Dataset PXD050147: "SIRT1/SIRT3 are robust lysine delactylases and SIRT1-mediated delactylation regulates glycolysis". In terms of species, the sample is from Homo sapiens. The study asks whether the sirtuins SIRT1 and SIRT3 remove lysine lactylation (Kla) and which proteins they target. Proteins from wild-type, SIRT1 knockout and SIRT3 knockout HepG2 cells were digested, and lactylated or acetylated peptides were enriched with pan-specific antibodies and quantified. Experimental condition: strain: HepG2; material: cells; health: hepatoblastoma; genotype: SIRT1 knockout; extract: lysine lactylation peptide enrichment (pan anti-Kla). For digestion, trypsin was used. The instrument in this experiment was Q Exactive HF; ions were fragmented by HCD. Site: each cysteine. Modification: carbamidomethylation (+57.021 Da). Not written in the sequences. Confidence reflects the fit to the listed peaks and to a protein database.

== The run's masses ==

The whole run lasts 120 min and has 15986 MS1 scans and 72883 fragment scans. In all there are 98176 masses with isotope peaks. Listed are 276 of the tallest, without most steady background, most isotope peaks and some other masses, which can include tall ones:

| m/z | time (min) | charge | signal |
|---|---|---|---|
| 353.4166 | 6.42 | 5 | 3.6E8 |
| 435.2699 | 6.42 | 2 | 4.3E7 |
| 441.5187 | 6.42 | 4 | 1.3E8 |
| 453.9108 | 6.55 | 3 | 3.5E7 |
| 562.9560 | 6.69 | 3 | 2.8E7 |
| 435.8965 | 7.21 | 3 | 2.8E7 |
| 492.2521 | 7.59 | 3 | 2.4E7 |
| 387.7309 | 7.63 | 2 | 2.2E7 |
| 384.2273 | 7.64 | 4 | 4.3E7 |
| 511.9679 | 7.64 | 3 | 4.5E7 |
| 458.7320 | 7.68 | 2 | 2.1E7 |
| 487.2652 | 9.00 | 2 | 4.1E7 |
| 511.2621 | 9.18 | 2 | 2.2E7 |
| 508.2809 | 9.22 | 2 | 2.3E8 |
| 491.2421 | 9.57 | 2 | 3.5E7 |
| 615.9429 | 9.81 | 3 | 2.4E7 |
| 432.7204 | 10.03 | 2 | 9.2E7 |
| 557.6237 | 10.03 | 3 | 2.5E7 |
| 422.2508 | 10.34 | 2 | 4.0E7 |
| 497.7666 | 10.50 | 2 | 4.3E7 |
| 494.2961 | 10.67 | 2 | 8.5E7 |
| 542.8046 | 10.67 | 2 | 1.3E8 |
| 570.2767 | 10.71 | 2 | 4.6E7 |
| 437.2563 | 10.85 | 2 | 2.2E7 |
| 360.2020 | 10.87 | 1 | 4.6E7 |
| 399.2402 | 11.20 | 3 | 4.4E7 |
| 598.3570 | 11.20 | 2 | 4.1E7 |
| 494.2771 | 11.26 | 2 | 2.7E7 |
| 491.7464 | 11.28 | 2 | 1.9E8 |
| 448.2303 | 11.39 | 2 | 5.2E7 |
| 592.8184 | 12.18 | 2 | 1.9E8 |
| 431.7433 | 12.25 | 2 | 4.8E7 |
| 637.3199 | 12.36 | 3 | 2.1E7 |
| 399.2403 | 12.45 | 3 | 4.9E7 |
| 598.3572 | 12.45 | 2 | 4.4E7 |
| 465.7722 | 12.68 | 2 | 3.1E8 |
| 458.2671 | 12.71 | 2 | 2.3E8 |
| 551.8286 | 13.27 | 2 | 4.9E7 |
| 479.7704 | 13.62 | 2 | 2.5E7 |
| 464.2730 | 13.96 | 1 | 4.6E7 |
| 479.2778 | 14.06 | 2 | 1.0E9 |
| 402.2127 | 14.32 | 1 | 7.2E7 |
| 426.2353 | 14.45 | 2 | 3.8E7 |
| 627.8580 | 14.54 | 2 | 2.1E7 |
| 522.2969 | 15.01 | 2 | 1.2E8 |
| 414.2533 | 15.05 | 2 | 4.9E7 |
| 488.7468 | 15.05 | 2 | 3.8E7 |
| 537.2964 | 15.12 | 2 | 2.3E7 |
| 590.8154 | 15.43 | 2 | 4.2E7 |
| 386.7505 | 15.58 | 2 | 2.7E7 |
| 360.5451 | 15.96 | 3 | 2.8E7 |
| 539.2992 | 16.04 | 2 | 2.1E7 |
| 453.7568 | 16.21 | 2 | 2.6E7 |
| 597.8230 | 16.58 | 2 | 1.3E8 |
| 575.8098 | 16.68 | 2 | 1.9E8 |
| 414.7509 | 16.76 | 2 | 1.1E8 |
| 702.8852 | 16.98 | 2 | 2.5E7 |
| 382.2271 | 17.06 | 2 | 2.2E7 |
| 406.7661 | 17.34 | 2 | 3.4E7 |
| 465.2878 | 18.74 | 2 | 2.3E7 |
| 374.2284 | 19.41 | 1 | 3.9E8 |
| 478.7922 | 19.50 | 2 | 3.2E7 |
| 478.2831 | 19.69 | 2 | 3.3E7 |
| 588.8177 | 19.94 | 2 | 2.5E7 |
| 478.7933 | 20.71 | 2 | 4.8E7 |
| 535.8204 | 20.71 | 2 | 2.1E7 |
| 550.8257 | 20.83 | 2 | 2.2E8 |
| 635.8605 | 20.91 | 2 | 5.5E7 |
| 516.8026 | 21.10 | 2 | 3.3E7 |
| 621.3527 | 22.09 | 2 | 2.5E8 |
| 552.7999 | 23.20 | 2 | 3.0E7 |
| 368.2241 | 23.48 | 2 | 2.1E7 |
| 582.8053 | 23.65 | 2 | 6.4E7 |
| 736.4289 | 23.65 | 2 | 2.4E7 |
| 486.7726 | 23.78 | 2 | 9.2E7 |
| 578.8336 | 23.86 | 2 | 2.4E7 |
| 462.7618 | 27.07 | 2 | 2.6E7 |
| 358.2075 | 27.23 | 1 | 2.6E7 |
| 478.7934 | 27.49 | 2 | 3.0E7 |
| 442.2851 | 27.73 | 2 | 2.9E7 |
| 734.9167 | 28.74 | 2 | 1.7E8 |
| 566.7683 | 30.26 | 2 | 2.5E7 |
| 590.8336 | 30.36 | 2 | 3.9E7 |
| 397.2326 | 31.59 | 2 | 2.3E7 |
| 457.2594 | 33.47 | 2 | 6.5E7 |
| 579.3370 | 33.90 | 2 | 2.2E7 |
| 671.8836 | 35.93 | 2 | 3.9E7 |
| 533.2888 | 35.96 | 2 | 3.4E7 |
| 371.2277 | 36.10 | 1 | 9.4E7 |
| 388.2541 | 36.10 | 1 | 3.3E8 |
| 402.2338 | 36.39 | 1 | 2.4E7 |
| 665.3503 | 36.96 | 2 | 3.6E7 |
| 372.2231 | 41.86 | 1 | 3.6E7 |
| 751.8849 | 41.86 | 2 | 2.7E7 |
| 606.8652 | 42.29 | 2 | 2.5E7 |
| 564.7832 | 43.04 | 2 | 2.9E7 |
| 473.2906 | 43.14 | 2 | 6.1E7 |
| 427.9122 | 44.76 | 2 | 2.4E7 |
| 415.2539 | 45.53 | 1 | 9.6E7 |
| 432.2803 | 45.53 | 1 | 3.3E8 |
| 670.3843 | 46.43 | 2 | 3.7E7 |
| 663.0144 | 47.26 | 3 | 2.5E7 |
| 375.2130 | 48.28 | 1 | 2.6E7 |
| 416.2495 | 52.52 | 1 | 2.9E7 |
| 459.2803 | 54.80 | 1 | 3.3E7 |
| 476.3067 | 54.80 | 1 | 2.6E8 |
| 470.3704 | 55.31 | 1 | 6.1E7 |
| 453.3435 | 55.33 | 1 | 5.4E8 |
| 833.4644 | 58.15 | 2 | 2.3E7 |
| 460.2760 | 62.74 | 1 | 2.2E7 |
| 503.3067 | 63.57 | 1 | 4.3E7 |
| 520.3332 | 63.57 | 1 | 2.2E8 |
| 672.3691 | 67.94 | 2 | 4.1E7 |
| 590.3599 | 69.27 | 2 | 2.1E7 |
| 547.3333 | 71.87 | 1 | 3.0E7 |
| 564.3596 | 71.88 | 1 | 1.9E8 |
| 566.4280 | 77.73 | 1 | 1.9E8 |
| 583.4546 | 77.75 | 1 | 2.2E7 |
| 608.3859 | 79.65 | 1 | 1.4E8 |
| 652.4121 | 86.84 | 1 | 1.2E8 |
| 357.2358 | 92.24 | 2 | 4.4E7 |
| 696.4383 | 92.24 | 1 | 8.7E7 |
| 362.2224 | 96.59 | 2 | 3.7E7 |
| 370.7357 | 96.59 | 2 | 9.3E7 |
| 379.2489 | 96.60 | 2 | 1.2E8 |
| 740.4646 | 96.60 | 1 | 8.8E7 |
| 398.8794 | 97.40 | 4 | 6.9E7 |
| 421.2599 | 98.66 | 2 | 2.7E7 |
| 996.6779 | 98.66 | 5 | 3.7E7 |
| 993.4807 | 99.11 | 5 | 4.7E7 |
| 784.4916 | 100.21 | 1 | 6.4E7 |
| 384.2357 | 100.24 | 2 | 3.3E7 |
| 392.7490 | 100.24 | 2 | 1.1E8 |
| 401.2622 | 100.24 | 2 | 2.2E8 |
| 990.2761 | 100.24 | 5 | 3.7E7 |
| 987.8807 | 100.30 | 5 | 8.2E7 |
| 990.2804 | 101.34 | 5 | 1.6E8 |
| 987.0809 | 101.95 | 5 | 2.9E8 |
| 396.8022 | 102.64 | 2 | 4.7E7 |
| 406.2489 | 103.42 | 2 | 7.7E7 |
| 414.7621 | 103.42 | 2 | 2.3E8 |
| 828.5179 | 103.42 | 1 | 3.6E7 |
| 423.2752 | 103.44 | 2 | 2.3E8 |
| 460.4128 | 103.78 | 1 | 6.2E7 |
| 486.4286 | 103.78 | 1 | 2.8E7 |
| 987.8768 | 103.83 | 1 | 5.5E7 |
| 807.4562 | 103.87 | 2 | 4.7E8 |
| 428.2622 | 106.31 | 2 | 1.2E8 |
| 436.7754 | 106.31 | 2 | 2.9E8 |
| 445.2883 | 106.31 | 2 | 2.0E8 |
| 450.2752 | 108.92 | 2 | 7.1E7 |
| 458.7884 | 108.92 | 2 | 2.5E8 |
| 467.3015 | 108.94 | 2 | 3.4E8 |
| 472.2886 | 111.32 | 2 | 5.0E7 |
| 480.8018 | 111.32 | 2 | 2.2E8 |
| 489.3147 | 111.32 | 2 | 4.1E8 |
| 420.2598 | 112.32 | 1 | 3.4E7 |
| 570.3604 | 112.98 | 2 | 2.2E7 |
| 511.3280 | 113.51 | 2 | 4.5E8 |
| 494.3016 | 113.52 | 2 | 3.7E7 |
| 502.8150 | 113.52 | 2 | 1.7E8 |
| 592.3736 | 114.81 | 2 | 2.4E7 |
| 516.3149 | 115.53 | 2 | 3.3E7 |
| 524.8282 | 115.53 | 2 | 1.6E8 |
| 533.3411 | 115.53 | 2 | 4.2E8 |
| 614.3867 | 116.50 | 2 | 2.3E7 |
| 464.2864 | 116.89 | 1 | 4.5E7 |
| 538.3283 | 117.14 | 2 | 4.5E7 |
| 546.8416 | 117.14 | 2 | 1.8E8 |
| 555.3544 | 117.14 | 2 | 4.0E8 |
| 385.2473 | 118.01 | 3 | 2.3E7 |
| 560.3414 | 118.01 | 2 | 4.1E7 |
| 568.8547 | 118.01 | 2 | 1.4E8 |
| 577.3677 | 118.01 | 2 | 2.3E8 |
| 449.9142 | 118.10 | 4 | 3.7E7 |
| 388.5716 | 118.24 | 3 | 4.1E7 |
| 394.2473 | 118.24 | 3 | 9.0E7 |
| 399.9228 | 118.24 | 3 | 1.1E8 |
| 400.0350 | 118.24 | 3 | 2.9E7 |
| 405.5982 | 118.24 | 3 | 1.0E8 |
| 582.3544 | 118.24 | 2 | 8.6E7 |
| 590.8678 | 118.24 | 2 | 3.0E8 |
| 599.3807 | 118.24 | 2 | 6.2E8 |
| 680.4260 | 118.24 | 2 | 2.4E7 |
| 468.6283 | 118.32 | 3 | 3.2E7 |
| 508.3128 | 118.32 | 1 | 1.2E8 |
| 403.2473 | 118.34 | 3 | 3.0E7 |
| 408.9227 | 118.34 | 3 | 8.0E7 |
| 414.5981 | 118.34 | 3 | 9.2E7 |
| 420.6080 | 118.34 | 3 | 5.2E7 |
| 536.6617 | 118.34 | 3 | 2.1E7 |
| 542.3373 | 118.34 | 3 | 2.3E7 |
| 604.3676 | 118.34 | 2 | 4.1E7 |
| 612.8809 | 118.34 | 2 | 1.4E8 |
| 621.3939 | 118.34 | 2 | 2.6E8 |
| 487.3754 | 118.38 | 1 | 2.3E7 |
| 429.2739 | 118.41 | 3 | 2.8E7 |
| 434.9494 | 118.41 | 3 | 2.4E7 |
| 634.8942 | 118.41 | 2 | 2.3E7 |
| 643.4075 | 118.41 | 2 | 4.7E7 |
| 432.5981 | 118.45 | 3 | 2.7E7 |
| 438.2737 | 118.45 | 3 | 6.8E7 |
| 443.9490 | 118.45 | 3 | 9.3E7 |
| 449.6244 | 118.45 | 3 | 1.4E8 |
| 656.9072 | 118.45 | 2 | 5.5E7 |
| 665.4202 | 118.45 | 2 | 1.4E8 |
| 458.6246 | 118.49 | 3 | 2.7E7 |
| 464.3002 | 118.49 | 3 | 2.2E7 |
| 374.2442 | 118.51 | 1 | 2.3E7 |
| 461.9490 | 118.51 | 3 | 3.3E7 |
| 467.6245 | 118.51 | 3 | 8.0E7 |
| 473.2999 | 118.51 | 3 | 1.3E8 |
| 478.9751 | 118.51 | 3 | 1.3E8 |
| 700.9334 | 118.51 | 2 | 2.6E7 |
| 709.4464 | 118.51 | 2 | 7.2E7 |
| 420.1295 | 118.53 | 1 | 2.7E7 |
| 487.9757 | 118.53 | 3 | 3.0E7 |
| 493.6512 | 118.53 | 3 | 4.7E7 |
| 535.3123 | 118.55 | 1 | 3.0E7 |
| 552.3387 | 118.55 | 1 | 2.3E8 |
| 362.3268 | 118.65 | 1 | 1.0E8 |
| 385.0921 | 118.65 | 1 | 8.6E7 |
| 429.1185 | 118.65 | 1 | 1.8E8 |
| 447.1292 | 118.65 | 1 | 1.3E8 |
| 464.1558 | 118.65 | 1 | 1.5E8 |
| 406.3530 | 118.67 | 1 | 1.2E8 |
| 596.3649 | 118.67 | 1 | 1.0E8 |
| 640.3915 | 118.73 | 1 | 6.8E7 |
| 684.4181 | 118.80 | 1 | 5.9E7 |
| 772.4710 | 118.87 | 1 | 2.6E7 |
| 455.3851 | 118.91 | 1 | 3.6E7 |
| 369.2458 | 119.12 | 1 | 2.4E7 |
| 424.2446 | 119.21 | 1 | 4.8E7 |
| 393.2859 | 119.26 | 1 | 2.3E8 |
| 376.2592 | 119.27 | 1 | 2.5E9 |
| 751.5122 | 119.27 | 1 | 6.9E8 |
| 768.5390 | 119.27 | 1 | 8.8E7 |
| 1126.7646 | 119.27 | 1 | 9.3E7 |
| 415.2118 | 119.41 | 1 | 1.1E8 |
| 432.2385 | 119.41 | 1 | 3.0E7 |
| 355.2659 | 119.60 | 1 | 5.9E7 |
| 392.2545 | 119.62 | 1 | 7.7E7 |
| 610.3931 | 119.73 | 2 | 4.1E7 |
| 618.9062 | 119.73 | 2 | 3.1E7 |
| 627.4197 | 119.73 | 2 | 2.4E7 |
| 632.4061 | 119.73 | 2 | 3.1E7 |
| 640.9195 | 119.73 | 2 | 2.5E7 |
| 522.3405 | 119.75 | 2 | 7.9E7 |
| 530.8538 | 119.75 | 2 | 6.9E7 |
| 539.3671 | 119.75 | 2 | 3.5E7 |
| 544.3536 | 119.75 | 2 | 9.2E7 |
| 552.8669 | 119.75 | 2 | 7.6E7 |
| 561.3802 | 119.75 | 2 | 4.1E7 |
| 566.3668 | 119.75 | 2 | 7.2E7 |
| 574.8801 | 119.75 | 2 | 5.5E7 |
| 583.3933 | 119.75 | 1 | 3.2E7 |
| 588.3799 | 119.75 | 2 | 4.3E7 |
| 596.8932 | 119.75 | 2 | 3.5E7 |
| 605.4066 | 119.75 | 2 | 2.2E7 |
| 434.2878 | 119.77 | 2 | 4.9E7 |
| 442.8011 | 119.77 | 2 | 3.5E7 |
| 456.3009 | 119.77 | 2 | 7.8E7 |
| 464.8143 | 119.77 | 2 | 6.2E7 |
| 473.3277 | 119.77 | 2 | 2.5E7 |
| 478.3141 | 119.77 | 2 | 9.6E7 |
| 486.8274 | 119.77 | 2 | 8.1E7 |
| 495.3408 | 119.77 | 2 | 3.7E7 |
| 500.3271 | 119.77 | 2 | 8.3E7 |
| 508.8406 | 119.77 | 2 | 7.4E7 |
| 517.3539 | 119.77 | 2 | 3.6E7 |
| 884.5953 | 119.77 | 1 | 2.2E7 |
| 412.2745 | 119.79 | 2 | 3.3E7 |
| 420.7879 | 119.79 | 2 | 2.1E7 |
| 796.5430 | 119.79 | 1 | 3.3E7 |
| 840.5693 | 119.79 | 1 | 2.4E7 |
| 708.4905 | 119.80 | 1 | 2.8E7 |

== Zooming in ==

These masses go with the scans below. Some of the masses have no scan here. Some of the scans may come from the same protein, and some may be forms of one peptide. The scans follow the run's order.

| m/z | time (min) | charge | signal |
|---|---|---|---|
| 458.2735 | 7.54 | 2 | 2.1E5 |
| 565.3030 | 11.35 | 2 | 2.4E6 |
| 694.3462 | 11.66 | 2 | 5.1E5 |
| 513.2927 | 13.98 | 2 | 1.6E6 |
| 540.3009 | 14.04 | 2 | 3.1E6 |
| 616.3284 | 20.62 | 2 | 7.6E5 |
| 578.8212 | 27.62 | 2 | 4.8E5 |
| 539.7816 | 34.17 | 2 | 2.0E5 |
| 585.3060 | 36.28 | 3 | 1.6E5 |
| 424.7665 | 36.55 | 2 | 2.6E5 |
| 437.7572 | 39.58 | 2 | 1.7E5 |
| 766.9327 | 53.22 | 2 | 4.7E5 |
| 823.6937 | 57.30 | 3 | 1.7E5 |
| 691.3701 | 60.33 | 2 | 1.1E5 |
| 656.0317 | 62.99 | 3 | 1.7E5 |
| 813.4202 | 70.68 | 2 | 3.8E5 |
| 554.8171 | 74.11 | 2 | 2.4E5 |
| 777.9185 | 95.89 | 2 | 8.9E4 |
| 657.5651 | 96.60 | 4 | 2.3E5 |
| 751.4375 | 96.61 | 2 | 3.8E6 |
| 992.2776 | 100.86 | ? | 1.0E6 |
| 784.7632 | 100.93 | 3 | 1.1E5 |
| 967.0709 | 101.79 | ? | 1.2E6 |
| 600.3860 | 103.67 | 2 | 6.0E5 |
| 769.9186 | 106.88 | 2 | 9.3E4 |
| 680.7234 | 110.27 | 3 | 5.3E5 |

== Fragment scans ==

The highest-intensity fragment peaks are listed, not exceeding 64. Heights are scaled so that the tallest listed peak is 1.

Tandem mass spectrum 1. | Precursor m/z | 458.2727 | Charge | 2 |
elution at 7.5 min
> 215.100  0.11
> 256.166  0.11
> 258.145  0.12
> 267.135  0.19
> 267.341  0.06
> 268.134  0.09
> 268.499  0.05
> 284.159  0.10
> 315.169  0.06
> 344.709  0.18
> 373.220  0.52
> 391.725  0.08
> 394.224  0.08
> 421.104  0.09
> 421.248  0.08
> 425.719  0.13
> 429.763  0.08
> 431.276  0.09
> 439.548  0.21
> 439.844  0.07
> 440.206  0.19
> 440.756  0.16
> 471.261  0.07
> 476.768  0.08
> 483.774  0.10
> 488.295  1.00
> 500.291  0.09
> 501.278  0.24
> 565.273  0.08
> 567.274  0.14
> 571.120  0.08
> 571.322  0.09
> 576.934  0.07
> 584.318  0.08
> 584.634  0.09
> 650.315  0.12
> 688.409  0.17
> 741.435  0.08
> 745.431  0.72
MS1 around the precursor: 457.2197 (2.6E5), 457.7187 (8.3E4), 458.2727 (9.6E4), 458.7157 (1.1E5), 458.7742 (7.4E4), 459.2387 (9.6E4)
Annotation: 431.28 = y_4, 488.30 = y_5 +G, 688.41 = y_6 +K(+72.02), 344.71 = y_6^2+, 745.43 = y_7 +G, 373.22 = y_7^2+, 429.76 = y_8^2+ +L, 741.44 = b_8, 471.26 = y_5-NH3, 421.25 = y_8-NH3^2+, 258.15 = internal GK(+72.02), 315.17 = internal GK(+72.02)G
Sequences that fit:
  GLGK(+72.02)GGAKR, 75%

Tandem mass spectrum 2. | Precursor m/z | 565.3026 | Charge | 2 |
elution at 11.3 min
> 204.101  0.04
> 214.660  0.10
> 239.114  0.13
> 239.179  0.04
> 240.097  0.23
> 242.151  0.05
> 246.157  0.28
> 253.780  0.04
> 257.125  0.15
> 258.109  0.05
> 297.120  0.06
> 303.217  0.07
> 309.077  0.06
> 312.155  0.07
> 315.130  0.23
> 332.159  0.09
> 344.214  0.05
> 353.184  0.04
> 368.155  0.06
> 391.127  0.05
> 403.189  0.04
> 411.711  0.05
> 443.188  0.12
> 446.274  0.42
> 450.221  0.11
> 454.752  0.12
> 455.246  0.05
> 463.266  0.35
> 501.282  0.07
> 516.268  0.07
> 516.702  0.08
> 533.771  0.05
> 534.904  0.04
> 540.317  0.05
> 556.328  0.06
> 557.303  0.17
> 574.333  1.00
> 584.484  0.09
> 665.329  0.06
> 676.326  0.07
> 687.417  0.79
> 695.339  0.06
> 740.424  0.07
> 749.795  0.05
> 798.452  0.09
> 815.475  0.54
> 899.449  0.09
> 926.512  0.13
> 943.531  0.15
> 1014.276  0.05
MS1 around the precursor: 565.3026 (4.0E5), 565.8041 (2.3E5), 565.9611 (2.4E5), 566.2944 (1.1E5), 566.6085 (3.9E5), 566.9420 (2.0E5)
Annotation: 246.16 = y_2 +AR, 446.27 = y_3 +K(+72.02), 574.33 = y_4 +Q, 687.42 = y_5 +I, 344.21 = y_5^2+, 815.48 = y_6 +Q, 943.53 = y_7 +Q, 315.13 = b_3 +GEQ, 443.19 = b_4 +Q, 557.30 = y_4-NH3, 798.45 = y_6-NH3, 926.51 = y_7-NH3, 297.12 = b_3-H2O, 240.10 = internal EQ-H2O, 242.15 = internal QI, 257.13 = internal QQ, 258.11 = internal EQ
Sequences that fit:
  GEQQIQK(+72.02)AR, 75%

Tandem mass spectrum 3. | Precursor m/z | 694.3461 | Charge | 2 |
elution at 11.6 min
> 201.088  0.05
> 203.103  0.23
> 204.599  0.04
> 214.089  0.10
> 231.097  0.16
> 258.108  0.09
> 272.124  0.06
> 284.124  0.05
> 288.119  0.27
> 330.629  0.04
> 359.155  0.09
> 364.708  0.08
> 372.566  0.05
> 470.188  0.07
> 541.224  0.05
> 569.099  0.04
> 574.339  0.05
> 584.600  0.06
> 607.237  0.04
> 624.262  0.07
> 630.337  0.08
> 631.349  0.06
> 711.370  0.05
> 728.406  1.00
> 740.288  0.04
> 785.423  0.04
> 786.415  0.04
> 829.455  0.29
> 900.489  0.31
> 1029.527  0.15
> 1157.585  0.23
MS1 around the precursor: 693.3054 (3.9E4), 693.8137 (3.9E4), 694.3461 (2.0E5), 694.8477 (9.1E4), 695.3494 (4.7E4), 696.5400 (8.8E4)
Annotation: 574.34 = y_4, 631.35 = y_5 +G, 728.41 = y_6 +P, 364.71 = y_6^2+, 829.46 = y_7 +T, 900.49 = y_8 +A, 1029.53 = y_9 +E, 1157.59 = y_11 +GA, 231.10 = b_2 +TE, 288.12 = b_3 +G, 359.16 = b_4 +A, 711.37 = y_6-NH3, 470.19 = b_5-H2O, 541.22 = b_6-H2O, 203.10 = a_2, 201.09 = internal AE, 258.11 = internal EGA, 272.12 = internal AEA
Sequences that fit:
  TEGAEATPGAQK(+72.02)R, 85%

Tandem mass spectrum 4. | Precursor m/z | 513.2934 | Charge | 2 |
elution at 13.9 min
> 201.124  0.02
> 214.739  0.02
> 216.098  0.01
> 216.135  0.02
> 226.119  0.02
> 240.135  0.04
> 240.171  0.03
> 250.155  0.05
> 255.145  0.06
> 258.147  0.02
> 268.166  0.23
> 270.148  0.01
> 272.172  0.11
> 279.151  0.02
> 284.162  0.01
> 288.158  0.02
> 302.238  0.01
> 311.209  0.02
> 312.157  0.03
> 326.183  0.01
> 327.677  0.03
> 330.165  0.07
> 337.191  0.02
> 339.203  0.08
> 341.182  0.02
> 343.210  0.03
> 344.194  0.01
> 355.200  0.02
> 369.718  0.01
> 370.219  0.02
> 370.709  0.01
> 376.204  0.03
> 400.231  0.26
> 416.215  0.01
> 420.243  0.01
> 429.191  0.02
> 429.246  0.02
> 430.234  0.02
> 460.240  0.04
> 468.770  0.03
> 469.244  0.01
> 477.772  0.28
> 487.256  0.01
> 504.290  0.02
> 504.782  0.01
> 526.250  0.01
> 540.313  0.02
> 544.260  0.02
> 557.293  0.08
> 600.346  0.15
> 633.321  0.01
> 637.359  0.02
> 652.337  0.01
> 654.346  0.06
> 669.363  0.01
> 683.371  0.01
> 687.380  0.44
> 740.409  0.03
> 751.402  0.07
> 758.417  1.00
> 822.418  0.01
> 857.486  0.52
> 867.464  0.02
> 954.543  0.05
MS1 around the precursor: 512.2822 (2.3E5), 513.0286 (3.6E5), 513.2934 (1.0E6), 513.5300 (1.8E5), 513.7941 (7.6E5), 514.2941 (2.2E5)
Annotation: 272.17 = y_2 +PR, 343.21 = y_3 +A, 400.23 = y_4 +G, 600.35 = y_5 +K(+72.02), 687.38 = y_6 +S, 344.19 = y_6^2+, 758.42 = y_7 +A, 857.49 = y_8 +V, 429.25 = y_8^2+, 954.54 = y_9 +P, 477.77 = y_9^2+, 268.17 = b_3 +APV, 339.20 = b_4 +A, 683.37 = b_7 +SK(+72.02)G, 255.15 = y_2-NH3, 326.18 = y_3-NH3, 669.36 = y_6-H2O, 740.41 = y_7-H2O, 370.71 = y_7-H2O^2+, 420.24 = y_8-H2O^2+, 468.77 = y_9-H2O^2+, 250.16 = b_3-H2O, 240.17 = a_3, 311.21 = a_4, 504.29 = prec-H2O^2+, 504.78 = prec-NH3^2+, 226.12 = internal GAP, 258.15 = internal K(+72.02)G, 288.16 = internal SK(+72.02), 355.20 = internal PVAS, 416.22 = internal ASK(+72.02)G
Sequences that fit:
  APVASK(+72.02)GAPR, 75%

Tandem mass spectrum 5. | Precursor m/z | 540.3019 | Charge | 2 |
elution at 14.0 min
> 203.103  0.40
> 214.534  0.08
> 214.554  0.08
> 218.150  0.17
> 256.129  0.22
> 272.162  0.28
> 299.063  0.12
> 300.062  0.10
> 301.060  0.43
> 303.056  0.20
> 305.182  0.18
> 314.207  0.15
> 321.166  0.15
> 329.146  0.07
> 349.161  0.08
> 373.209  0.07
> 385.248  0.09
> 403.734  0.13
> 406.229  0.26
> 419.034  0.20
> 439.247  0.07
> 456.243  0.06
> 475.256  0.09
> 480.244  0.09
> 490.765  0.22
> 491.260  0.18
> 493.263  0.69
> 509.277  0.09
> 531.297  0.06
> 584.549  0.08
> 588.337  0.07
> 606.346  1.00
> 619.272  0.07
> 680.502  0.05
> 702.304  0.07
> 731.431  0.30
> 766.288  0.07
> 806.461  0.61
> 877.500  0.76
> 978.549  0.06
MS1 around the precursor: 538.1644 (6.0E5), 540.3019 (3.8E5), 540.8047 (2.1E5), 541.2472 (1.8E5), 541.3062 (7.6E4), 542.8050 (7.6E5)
Annotation: 218.15 = y_2 +AK, 305.18 = y_3 +S, 406.23 = y_4 +T, 493.26 = y_5 +S, 606.35 = y_6 +L, 806.46 = y_7 +K(+72.02), 403.73 = y_7^2+, 877.50 = y_8 +A, 978.55 = y_9 +T, 203.10 = b_2 +TT, 475.26 = y_5-H2O, 588.34 = y_6-H2O, 256.13 = b_3-H2O, 456.24 = b_4-H2O, 531.30 = prec-H2O^2+, 272.16 = internal AK(+72.02), 314.21 = internal K(+72.02)L, 373.21 = internal TAK(+72.02)
Sequences that fit:
  TTAK(+72.02)LSTSAK, 90%

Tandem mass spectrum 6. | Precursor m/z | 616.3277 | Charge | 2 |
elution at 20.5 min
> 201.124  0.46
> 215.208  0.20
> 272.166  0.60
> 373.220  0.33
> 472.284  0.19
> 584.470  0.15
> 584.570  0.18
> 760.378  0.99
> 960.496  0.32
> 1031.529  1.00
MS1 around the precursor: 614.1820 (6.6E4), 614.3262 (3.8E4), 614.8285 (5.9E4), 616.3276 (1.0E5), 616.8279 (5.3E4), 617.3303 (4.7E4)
Annotation: 373.22 = y_3 +TPR, 1031.53 = y_8, 201.12 = b_2 +TV, 272.17 = b_3 +A, 472.28 = b_4 +K(+72.02), 760.38 = b_6 +CQ, 960.50 = b_8 +VT
Sequences that fit:
  TVAK(+72.02)CQVTPR, 90%

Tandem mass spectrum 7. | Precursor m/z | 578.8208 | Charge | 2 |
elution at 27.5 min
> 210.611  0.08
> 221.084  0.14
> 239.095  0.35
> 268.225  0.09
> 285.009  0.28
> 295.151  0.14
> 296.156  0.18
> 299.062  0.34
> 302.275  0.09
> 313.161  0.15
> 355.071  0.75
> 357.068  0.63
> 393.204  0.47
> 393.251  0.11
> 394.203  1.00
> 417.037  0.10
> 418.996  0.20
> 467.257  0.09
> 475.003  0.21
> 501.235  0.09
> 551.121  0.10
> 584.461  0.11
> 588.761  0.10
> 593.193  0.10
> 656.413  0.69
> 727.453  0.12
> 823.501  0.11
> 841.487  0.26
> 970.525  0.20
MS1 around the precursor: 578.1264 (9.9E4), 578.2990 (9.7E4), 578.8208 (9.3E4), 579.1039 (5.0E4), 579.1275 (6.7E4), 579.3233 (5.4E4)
Annotation: 656.41 = y_5, 727.45 = y_6 +A, 841.49 = y_7 +N, 970.53 = y_8 +E, 501.24 = b_5
Sequences that fit:
  SVENAPLAK(+72.02)R, 40%

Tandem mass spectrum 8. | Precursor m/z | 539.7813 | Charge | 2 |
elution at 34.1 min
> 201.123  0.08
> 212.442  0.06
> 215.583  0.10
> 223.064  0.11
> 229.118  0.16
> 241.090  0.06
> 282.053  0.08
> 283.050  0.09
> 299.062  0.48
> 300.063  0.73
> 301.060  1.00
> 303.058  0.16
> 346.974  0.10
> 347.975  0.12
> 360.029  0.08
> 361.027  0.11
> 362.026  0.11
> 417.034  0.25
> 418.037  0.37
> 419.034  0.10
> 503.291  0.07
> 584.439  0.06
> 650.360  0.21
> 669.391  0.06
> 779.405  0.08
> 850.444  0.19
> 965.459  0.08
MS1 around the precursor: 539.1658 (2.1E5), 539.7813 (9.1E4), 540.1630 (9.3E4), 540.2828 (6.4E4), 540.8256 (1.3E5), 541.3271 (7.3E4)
Annotation: 503.29 = y_3 +QK(+72.02)R, 650.36 = y_4 +F, 779.41 = y_5 +E, 850.44 = y_6 +A, 965.46 = y_7 +D, 229.12 = b_2 +LD, 201.12 = a_2
Sequences that fit:
  LDAEFQK(+72.02)R, 90%

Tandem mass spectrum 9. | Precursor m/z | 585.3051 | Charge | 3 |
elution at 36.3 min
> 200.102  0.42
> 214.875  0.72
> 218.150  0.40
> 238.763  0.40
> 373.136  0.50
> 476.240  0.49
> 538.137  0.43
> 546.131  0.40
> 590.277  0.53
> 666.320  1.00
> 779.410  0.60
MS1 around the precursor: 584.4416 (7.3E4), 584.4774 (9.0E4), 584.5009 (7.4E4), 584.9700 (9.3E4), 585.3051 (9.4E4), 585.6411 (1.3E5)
Annotation: 218.15 = y_2 +AK, 476.24 = y_4 +EE, 590.28 = y_5 +N, 666.32 = b_5, 779.41 = b_6 +L, 200.10 = internal AQ, 373.14 = internal NEE
Sequences that fit:
  AHQK(+72.02)ELAAQLNEEAK picked at isotope +2, 40%

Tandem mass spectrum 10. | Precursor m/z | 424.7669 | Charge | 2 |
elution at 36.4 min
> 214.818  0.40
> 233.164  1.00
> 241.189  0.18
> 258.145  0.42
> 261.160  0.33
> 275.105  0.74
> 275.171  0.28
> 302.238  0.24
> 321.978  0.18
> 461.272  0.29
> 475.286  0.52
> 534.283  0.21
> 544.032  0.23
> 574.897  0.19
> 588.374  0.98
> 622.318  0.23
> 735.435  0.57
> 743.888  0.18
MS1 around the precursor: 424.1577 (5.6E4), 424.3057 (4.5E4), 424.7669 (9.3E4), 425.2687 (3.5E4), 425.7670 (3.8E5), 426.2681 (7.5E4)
Annotation: 275.17 = y_2 +QK, 475.29 = y_4 +SL, 588.37 = y_5 +L, 261.16 = b_2 +FL, 461.27 = b_4 +LS, 258.15 = y_2-NH3, 233.16 = a_2
Sequences that fit:
  FLLSLQK, 75%

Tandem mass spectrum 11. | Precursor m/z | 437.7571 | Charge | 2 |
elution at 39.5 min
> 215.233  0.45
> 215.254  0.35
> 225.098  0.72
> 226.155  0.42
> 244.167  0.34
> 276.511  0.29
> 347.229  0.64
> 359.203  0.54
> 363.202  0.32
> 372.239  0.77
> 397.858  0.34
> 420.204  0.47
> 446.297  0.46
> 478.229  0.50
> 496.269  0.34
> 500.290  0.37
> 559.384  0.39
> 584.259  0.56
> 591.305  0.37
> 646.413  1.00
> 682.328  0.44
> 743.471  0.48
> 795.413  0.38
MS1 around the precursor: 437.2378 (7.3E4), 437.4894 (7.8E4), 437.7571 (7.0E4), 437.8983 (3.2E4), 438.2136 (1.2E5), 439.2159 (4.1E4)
Annotation: 347.23 = y_2 +K(+72.02)K, 446.30 = y_3 +V, 559.38 = y_4 +L, 646.41 = y_5 +S, 743.47 = y_6 +P, 372.24 = y_6^2+
Sequences that fit:
  MPSLVK(+72.02)K, 75%
  MPSLVKK(+72.02), 15%
These differ only in where the modification sits.

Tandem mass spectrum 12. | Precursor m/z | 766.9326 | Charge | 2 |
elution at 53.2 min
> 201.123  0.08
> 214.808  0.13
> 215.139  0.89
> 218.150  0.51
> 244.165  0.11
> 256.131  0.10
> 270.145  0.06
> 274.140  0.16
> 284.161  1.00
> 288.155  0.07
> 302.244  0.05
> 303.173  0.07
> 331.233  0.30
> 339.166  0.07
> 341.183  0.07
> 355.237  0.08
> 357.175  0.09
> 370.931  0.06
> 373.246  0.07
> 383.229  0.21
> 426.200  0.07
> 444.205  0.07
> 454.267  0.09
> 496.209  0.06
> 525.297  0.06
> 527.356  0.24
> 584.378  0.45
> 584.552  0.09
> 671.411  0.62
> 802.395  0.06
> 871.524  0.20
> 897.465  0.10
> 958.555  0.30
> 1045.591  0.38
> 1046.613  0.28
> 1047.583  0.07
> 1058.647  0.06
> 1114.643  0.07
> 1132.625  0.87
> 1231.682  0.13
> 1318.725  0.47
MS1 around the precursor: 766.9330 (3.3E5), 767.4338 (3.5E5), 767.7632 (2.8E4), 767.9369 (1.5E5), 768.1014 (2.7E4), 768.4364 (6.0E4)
Annotation: 218.15 = y_2 +AK, 331.23 = y_3 +I, 527.36 = y_5 +PV, 584.38 = y_6 +G, 671.41 = y_7 +S, 871.52 = y_8 +K(+72.02), 958.56 = y_9 +S, 1045.59 = y_10 +S, 1132.63 = y_11 +S, 1231.68 = y_12 +V, 1318.73 = y_13 +S, 215.14 = b_2 +TI, 201.12 = y_2-NH3, 284.16 = b_3-H2O, 383.23 = b_4-H2O, 256.13 = internal SVS-H2O, 270.15 = internal SK(+72.02)-H2O, 274.14 = internal SVS, 288.16 = internal SK(+72.02), 341.18 = internal SGPV
Sequences that fit:
  TISVSSSK(+72.02)SGPVIAK, 90%

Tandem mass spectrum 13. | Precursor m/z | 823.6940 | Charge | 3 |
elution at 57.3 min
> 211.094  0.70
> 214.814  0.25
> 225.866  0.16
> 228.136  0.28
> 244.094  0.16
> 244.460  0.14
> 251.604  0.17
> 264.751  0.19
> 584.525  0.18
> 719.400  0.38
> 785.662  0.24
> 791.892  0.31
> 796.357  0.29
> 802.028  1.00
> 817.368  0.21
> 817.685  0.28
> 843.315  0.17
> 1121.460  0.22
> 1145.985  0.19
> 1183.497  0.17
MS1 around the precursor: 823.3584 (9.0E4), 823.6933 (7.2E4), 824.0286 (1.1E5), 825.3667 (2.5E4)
Annotation: none
Sequences that fit: unidentified

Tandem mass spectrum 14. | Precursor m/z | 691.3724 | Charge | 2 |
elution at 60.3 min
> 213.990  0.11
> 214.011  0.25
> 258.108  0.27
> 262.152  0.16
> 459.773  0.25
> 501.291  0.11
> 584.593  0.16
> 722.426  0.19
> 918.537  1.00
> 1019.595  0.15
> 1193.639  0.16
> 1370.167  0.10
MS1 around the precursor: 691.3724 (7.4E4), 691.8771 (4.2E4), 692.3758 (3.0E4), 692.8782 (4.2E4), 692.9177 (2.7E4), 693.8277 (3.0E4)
Annotation: 262.15 = y_2 +SR, 722.43 = y_5 +K(+72.02)FI, 918.54 = y_7 +PV, 459.77 = y_7^2+, 1019.60 = y_8 +T, 1193.64 = y_10 +SS, 501.29 = y_8-H2O^2+, 258.11 = b_3-H2O
Sequences that fit:
  STSSTPVK(+72.02)FISR, 40%

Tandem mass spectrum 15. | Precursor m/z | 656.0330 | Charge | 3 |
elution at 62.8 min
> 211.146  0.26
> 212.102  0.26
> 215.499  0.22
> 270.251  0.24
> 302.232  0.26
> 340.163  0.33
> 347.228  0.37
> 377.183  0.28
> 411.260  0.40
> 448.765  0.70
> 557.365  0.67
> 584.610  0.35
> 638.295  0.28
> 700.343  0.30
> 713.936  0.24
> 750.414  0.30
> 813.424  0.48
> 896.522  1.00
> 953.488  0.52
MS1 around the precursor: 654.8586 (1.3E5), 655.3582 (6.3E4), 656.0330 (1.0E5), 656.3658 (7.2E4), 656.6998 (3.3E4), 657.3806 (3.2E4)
Annotation: 347.23 = y_2 +K(+72.02)K, 557.37 = y_4 +PL, 896.52 = y_7 +PNQ, 448.77 = y_7^2+, 700.34 = b_7, 813.42 = b_8 +I, 953.49 = b_10-H2O, 211.15 = internal PL, 212.10 = internal PN, 340.16 = internal PNQ, 411.26 = internal PLK(+72.02), 750.41 = internal PNQPLK(+72.02)
Sequences that fit:
  AAVHTYGIASVPNQPLK(+72.02)K, 35%
  AAVHTYGIASVPNQPLKK(+72.02), 5%
These differ only in where the modification sits.

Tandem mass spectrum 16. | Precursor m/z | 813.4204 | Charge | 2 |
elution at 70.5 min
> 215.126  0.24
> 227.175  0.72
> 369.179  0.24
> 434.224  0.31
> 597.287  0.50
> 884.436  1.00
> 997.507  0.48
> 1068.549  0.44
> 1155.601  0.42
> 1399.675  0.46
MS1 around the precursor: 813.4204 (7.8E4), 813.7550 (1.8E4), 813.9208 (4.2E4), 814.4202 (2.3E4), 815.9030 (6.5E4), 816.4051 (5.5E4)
Annotation: 434.22 = y_4, 597.29 = y_5 +Y, 884.44 = y_7 +SK(+72.02), 997.51 = y_8 +L, 1068.55 = y_9 +A, 1155.60 = y_10 +S, 1399.68 = y_12 +ED, 227.18 = b_2 +LL
Sequences that fit:
  LLEDSALSK(+72.02)YDATK, 90%

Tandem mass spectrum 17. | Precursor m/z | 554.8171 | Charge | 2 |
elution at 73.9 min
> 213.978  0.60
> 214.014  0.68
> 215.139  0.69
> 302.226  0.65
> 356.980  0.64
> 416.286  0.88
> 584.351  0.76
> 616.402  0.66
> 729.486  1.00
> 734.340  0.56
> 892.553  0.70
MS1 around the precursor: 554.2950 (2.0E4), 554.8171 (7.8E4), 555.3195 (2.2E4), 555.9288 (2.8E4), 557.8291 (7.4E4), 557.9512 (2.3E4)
Annotation: 416.29 = y_4, 616.40 = y_5 +K(+72.02), 729.49 = y_6 +L, 892.55 = y_7 +Y
Sequences that fit:
  DTYLK(+72.02)GLVK, 90%

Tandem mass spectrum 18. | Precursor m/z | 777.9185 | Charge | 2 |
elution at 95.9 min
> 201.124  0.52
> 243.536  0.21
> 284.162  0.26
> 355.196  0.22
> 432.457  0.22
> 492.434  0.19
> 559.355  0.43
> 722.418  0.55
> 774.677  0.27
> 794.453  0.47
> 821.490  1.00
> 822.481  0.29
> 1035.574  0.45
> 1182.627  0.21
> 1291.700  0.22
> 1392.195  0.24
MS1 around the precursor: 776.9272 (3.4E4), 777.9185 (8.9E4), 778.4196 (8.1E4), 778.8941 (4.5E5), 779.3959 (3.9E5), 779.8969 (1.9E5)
Annotation: 559.36 = y_4, 722.42 = y_5 +Y, 821.49 = y_6 +V, 1035.57 = y_8 +DV, 1182.63 = y_9 +M(+15.99), 201.12 = b_2 +TV, 284.16 = b_3-H2O, 355.20 = b_4-H2O
Sequences that fit:
  TVTAM(+15.99)DVVYALK(+72.02)R, 75%

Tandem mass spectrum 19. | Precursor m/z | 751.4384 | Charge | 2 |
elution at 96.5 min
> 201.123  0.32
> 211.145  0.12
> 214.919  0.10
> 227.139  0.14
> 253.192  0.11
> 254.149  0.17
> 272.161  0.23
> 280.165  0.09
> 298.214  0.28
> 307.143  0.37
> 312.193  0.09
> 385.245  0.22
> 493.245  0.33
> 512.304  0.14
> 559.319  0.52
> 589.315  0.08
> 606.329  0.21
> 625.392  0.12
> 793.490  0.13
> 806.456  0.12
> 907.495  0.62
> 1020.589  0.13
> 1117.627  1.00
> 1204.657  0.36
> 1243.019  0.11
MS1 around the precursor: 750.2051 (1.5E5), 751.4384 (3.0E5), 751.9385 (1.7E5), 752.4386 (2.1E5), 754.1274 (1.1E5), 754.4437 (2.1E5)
Annotation: 307.14 = y_2 +CK, 493.25 = y_4 +SV, 606.33 = y_5 +L, 806.46 = y_6 +K(+72.02), 907.50 = y_7 +T, 1020.59 = y_8 +I, 1117.63 = y_9 +P, 559.32 = y_9^2+, 1204.66 = y_10 +S, 298.21 = b_3 +IAL, 385.25 = b_4 +S, 201.12 = internal LS, 211.15 = internal PI, 254.15 = internal ALS-H2O, 272.16 = internal ALS, 312.19 = internal PIT, 625.39 = internal PITK(+72.02)L
Sequences that fit:
  IALSPITK(+72.02)LSVCK, 75%

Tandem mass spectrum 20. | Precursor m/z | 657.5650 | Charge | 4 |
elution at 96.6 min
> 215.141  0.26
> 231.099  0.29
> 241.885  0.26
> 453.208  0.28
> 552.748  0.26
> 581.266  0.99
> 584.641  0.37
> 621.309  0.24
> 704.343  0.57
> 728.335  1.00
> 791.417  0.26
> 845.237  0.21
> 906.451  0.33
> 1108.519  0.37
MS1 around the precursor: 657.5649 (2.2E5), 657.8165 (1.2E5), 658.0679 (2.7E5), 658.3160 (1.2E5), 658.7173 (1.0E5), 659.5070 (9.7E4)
Annotation: 621.31 = y_4, 791.42 = y_6 +LG, 906.45 = y_7 +D, 1108.52 = y_9 +TT, 704.34 = y_12^2+ +GEI, 453.21 = b_4, 581.27 = b_5 +Q, 728.34 = b_6 +F, 231.10 = internal TE
Sequences that fit:
  HTDVQFYTEVGEITTDLGK(+72.02)HQH, 40%

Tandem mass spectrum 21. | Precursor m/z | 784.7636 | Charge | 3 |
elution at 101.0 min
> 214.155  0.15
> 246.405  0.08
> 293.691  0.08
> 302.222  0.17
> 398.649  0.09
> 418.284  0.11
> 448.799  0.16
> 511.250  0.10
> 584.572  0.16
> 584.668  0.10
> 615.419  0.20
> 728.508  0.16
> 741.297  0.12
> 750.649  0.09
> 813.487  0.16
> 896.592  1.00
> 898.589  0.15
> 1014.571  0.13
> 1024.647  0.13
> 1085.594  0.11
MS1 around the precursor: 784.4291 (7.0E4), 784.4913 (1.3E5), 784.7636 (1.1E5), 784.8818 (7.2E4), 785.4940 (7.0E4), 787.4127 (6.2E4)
Annotation: 615.42 = y_5, 728.51 = y_6 +I, 896.59 = y_8 +PA, 448.80 = y_8^2+, 1024.65 = y_10 +GA, 511.25 = b_5-NH3, 214.16 = a_2
Sequences that fit:
  QIANTK(+72.02)GNENANGAPAITLLIR picked at isotope +1, 40%

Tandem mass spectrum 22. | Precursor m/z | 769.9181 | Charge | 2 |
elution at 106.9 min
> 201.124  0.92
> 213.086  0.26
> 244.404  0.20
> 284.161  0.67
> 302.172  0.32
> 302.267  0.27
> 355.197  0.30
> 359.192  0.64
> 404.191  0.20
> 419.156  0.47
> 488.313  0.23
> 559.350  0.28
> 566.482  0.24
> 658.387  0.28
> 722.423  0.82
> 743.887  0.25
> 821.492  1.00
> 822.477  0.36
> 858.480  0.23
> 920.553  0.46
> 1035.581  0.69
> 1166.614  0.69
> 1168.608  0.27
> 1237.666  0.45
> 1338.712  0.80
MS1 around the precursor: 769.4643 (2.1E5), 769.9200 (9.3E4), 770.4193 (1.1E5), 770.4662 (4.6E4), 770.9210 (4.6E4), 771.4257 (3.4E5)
Annotation: 488.31 = y_3 +LK(+72.02)R, 559.35 = y_4 +A, 722.42 = y_5 +Y, 821.49 = y_6 +V, 920.55 = y_7 +V, 1035.58 = y_8 +D, 1166.61 = y_9 +M, 1237.67 = y_10 +A, 1338.71 = y_11 +T, 201.12 = b_2 +TV, 302.17 = b_3 +T, 284.16 = b_3-H2O, 355.20 = b_4-H2O
Sequences that fit:
  TVTAMDVVYALK(+72.02)R, 75%

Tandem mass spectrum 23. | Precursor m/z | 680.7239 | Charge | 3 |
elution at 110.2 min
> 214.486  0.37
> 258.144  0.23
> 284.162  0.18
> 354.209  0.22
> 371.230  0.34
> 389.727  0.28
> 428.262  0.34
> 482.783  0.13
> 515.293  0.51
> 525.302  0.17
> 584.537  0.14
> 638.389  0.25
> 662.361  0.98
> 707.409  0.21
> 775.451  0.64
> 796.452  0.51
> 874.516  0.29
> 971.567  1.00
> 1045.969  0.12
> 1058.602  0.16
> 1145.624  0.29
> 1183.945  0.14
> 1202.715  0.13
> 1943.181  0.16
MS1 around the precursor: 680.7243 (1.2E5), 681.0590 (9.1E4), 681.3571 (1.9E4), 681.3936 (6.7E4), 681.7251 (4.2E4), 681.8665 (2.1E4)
Annotation: 428.26 = y_4, 515.29 = y_5 +S, 662.36 = y_6 +F, 775.45 = y_7 +L, 874.52 = y_8 +V, 971.57 = y_9 +P, 1058.60 = y_10 +S, 1145.62 = y_11 +S, 258.14 = b_2 +K(+72.02)G, 371.23 = b_3 +L, 638.39 = b_6 +PLG, 796.45 = b_8 +SA, 707.41 = b_7-H2O, 389.73 = b_8-H2O^2+, 482.78 = b_10-H2O^2+, 284.16 = internal SPV, 525.30 = internal PLGSAV
Sequences that fit:
  K(+72.02)GLPLGSAVSSPVLFSPVGR, 75%

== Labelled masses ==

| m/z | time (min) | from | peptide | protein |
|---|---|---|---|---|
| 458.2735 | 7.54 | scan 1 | GLGK(+72.02)GGAKR (uncertain) | H4C1, if the peptide is right |
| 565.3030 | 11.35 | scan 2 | GEQQIQK(+72.02)AR (uncertain) | SUPT16H, if the peptide is right |
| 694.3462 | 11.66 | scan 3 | TEGAEATPGAQK(+72.02)R | IFI16 |
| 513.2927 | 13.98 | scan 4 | APVASK(+72.02)GAPR (uncertain) | RPS6KA4, if the peptide is right |
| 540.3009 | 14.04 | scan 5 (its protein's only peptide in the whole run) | TTAK(+72.02)LSTSAK | UBE2E3 (rests on one peptide) |
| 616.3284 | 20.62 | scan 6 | TVAK(+72.02)CQVTPR | IFI16 |
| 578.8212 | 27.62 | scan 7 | SVENAPLAK(+72.02)R (only a guess) | RPS6KA4, if the peptide is right |
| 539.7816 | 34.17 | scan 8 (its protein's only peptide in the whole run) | LDAEFQK(+72.02)R | PRKRIP1 (rests on one peptide) |
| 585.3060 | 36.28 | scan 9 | AHQK(+72.02)ELAAQLNEEAK picked at isotope +2 (only a guess) | SUPT16H, if the peptide is right |
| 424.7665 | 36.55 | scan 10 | FLLSLQK (uncertain) | - |
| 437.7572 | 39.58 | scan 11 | MPSLVK(+72.02)K (site uncertain) | FNBP4 |
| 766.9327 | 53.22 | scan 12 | TISVSSSK(+72.02)SGPVIAK | FNBP4 |
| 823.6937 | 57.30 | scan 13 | unassigned | - |
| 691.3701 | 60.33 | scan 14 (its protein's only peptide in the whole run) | STSSTPVK(+72.02)FISR (only a guess) | KAT14, if the peptide is right (rests on one peptide) |
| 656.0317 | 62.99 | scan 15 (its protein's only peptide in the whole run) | AAVHTYGIASVPNQPLK(+72.02)K (only a guess) | DDX20, if the peptide is right (rests on one peptide) |
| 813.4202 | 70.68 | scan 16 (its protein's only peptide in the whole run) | LLEDSALSK(+72.02)YDATK | SMARCD1 (rests on one peptide) |
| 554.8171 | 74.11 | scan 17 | DTYLK(+72.02)GLVK | ESYT2 |
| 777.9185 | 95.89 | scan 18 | TVTAM(+15.99)DVVYALK(+72.02)R (uncertain) | H4C1, if the peptide is right |
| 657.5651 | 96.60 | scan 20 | HTDVQFYTEVGEITTDLGK(+72.02)HQH (only a guess) | SUPT16H, if the peptide is right |
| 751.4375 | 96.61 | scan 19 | IALSPITK(+72.02)LSVCK (uncertain) | NUP133, if the peptide is right |
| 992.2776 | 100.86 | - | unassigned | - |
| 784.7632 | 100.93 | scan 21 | QIANTK(+72.02)GNENANGAPAITLLIR picked at isotope +1 (only a guess) | SUPT16H, if the peptide is right |
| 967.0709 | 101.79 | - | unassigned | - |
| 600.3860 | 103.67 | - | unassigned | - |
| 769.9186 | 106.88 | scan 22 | TVTAMDVVYALK(+72.02)R (uncertain) | H4C1, if the peptide is right |
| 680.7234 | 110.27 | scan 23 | K(+72.02)GLPLGSAVSSPVLFSPVGR (uncertain) | NUP133, if the peptide is right |

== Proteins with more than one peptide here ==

- Scans 3 and 6: 2 peptides of Gamma-interferon-inducible protein 16 (IFI16, Q16666). These scans cover residues 117-129 and 187-196 of its 785 residues.
- Scans 11 and 12: 2 peptides of Formin-binding protein 4 (FNBP4, Q8N3X1). These scans cover residues 283-297 and 943-949 of its 1017 residues.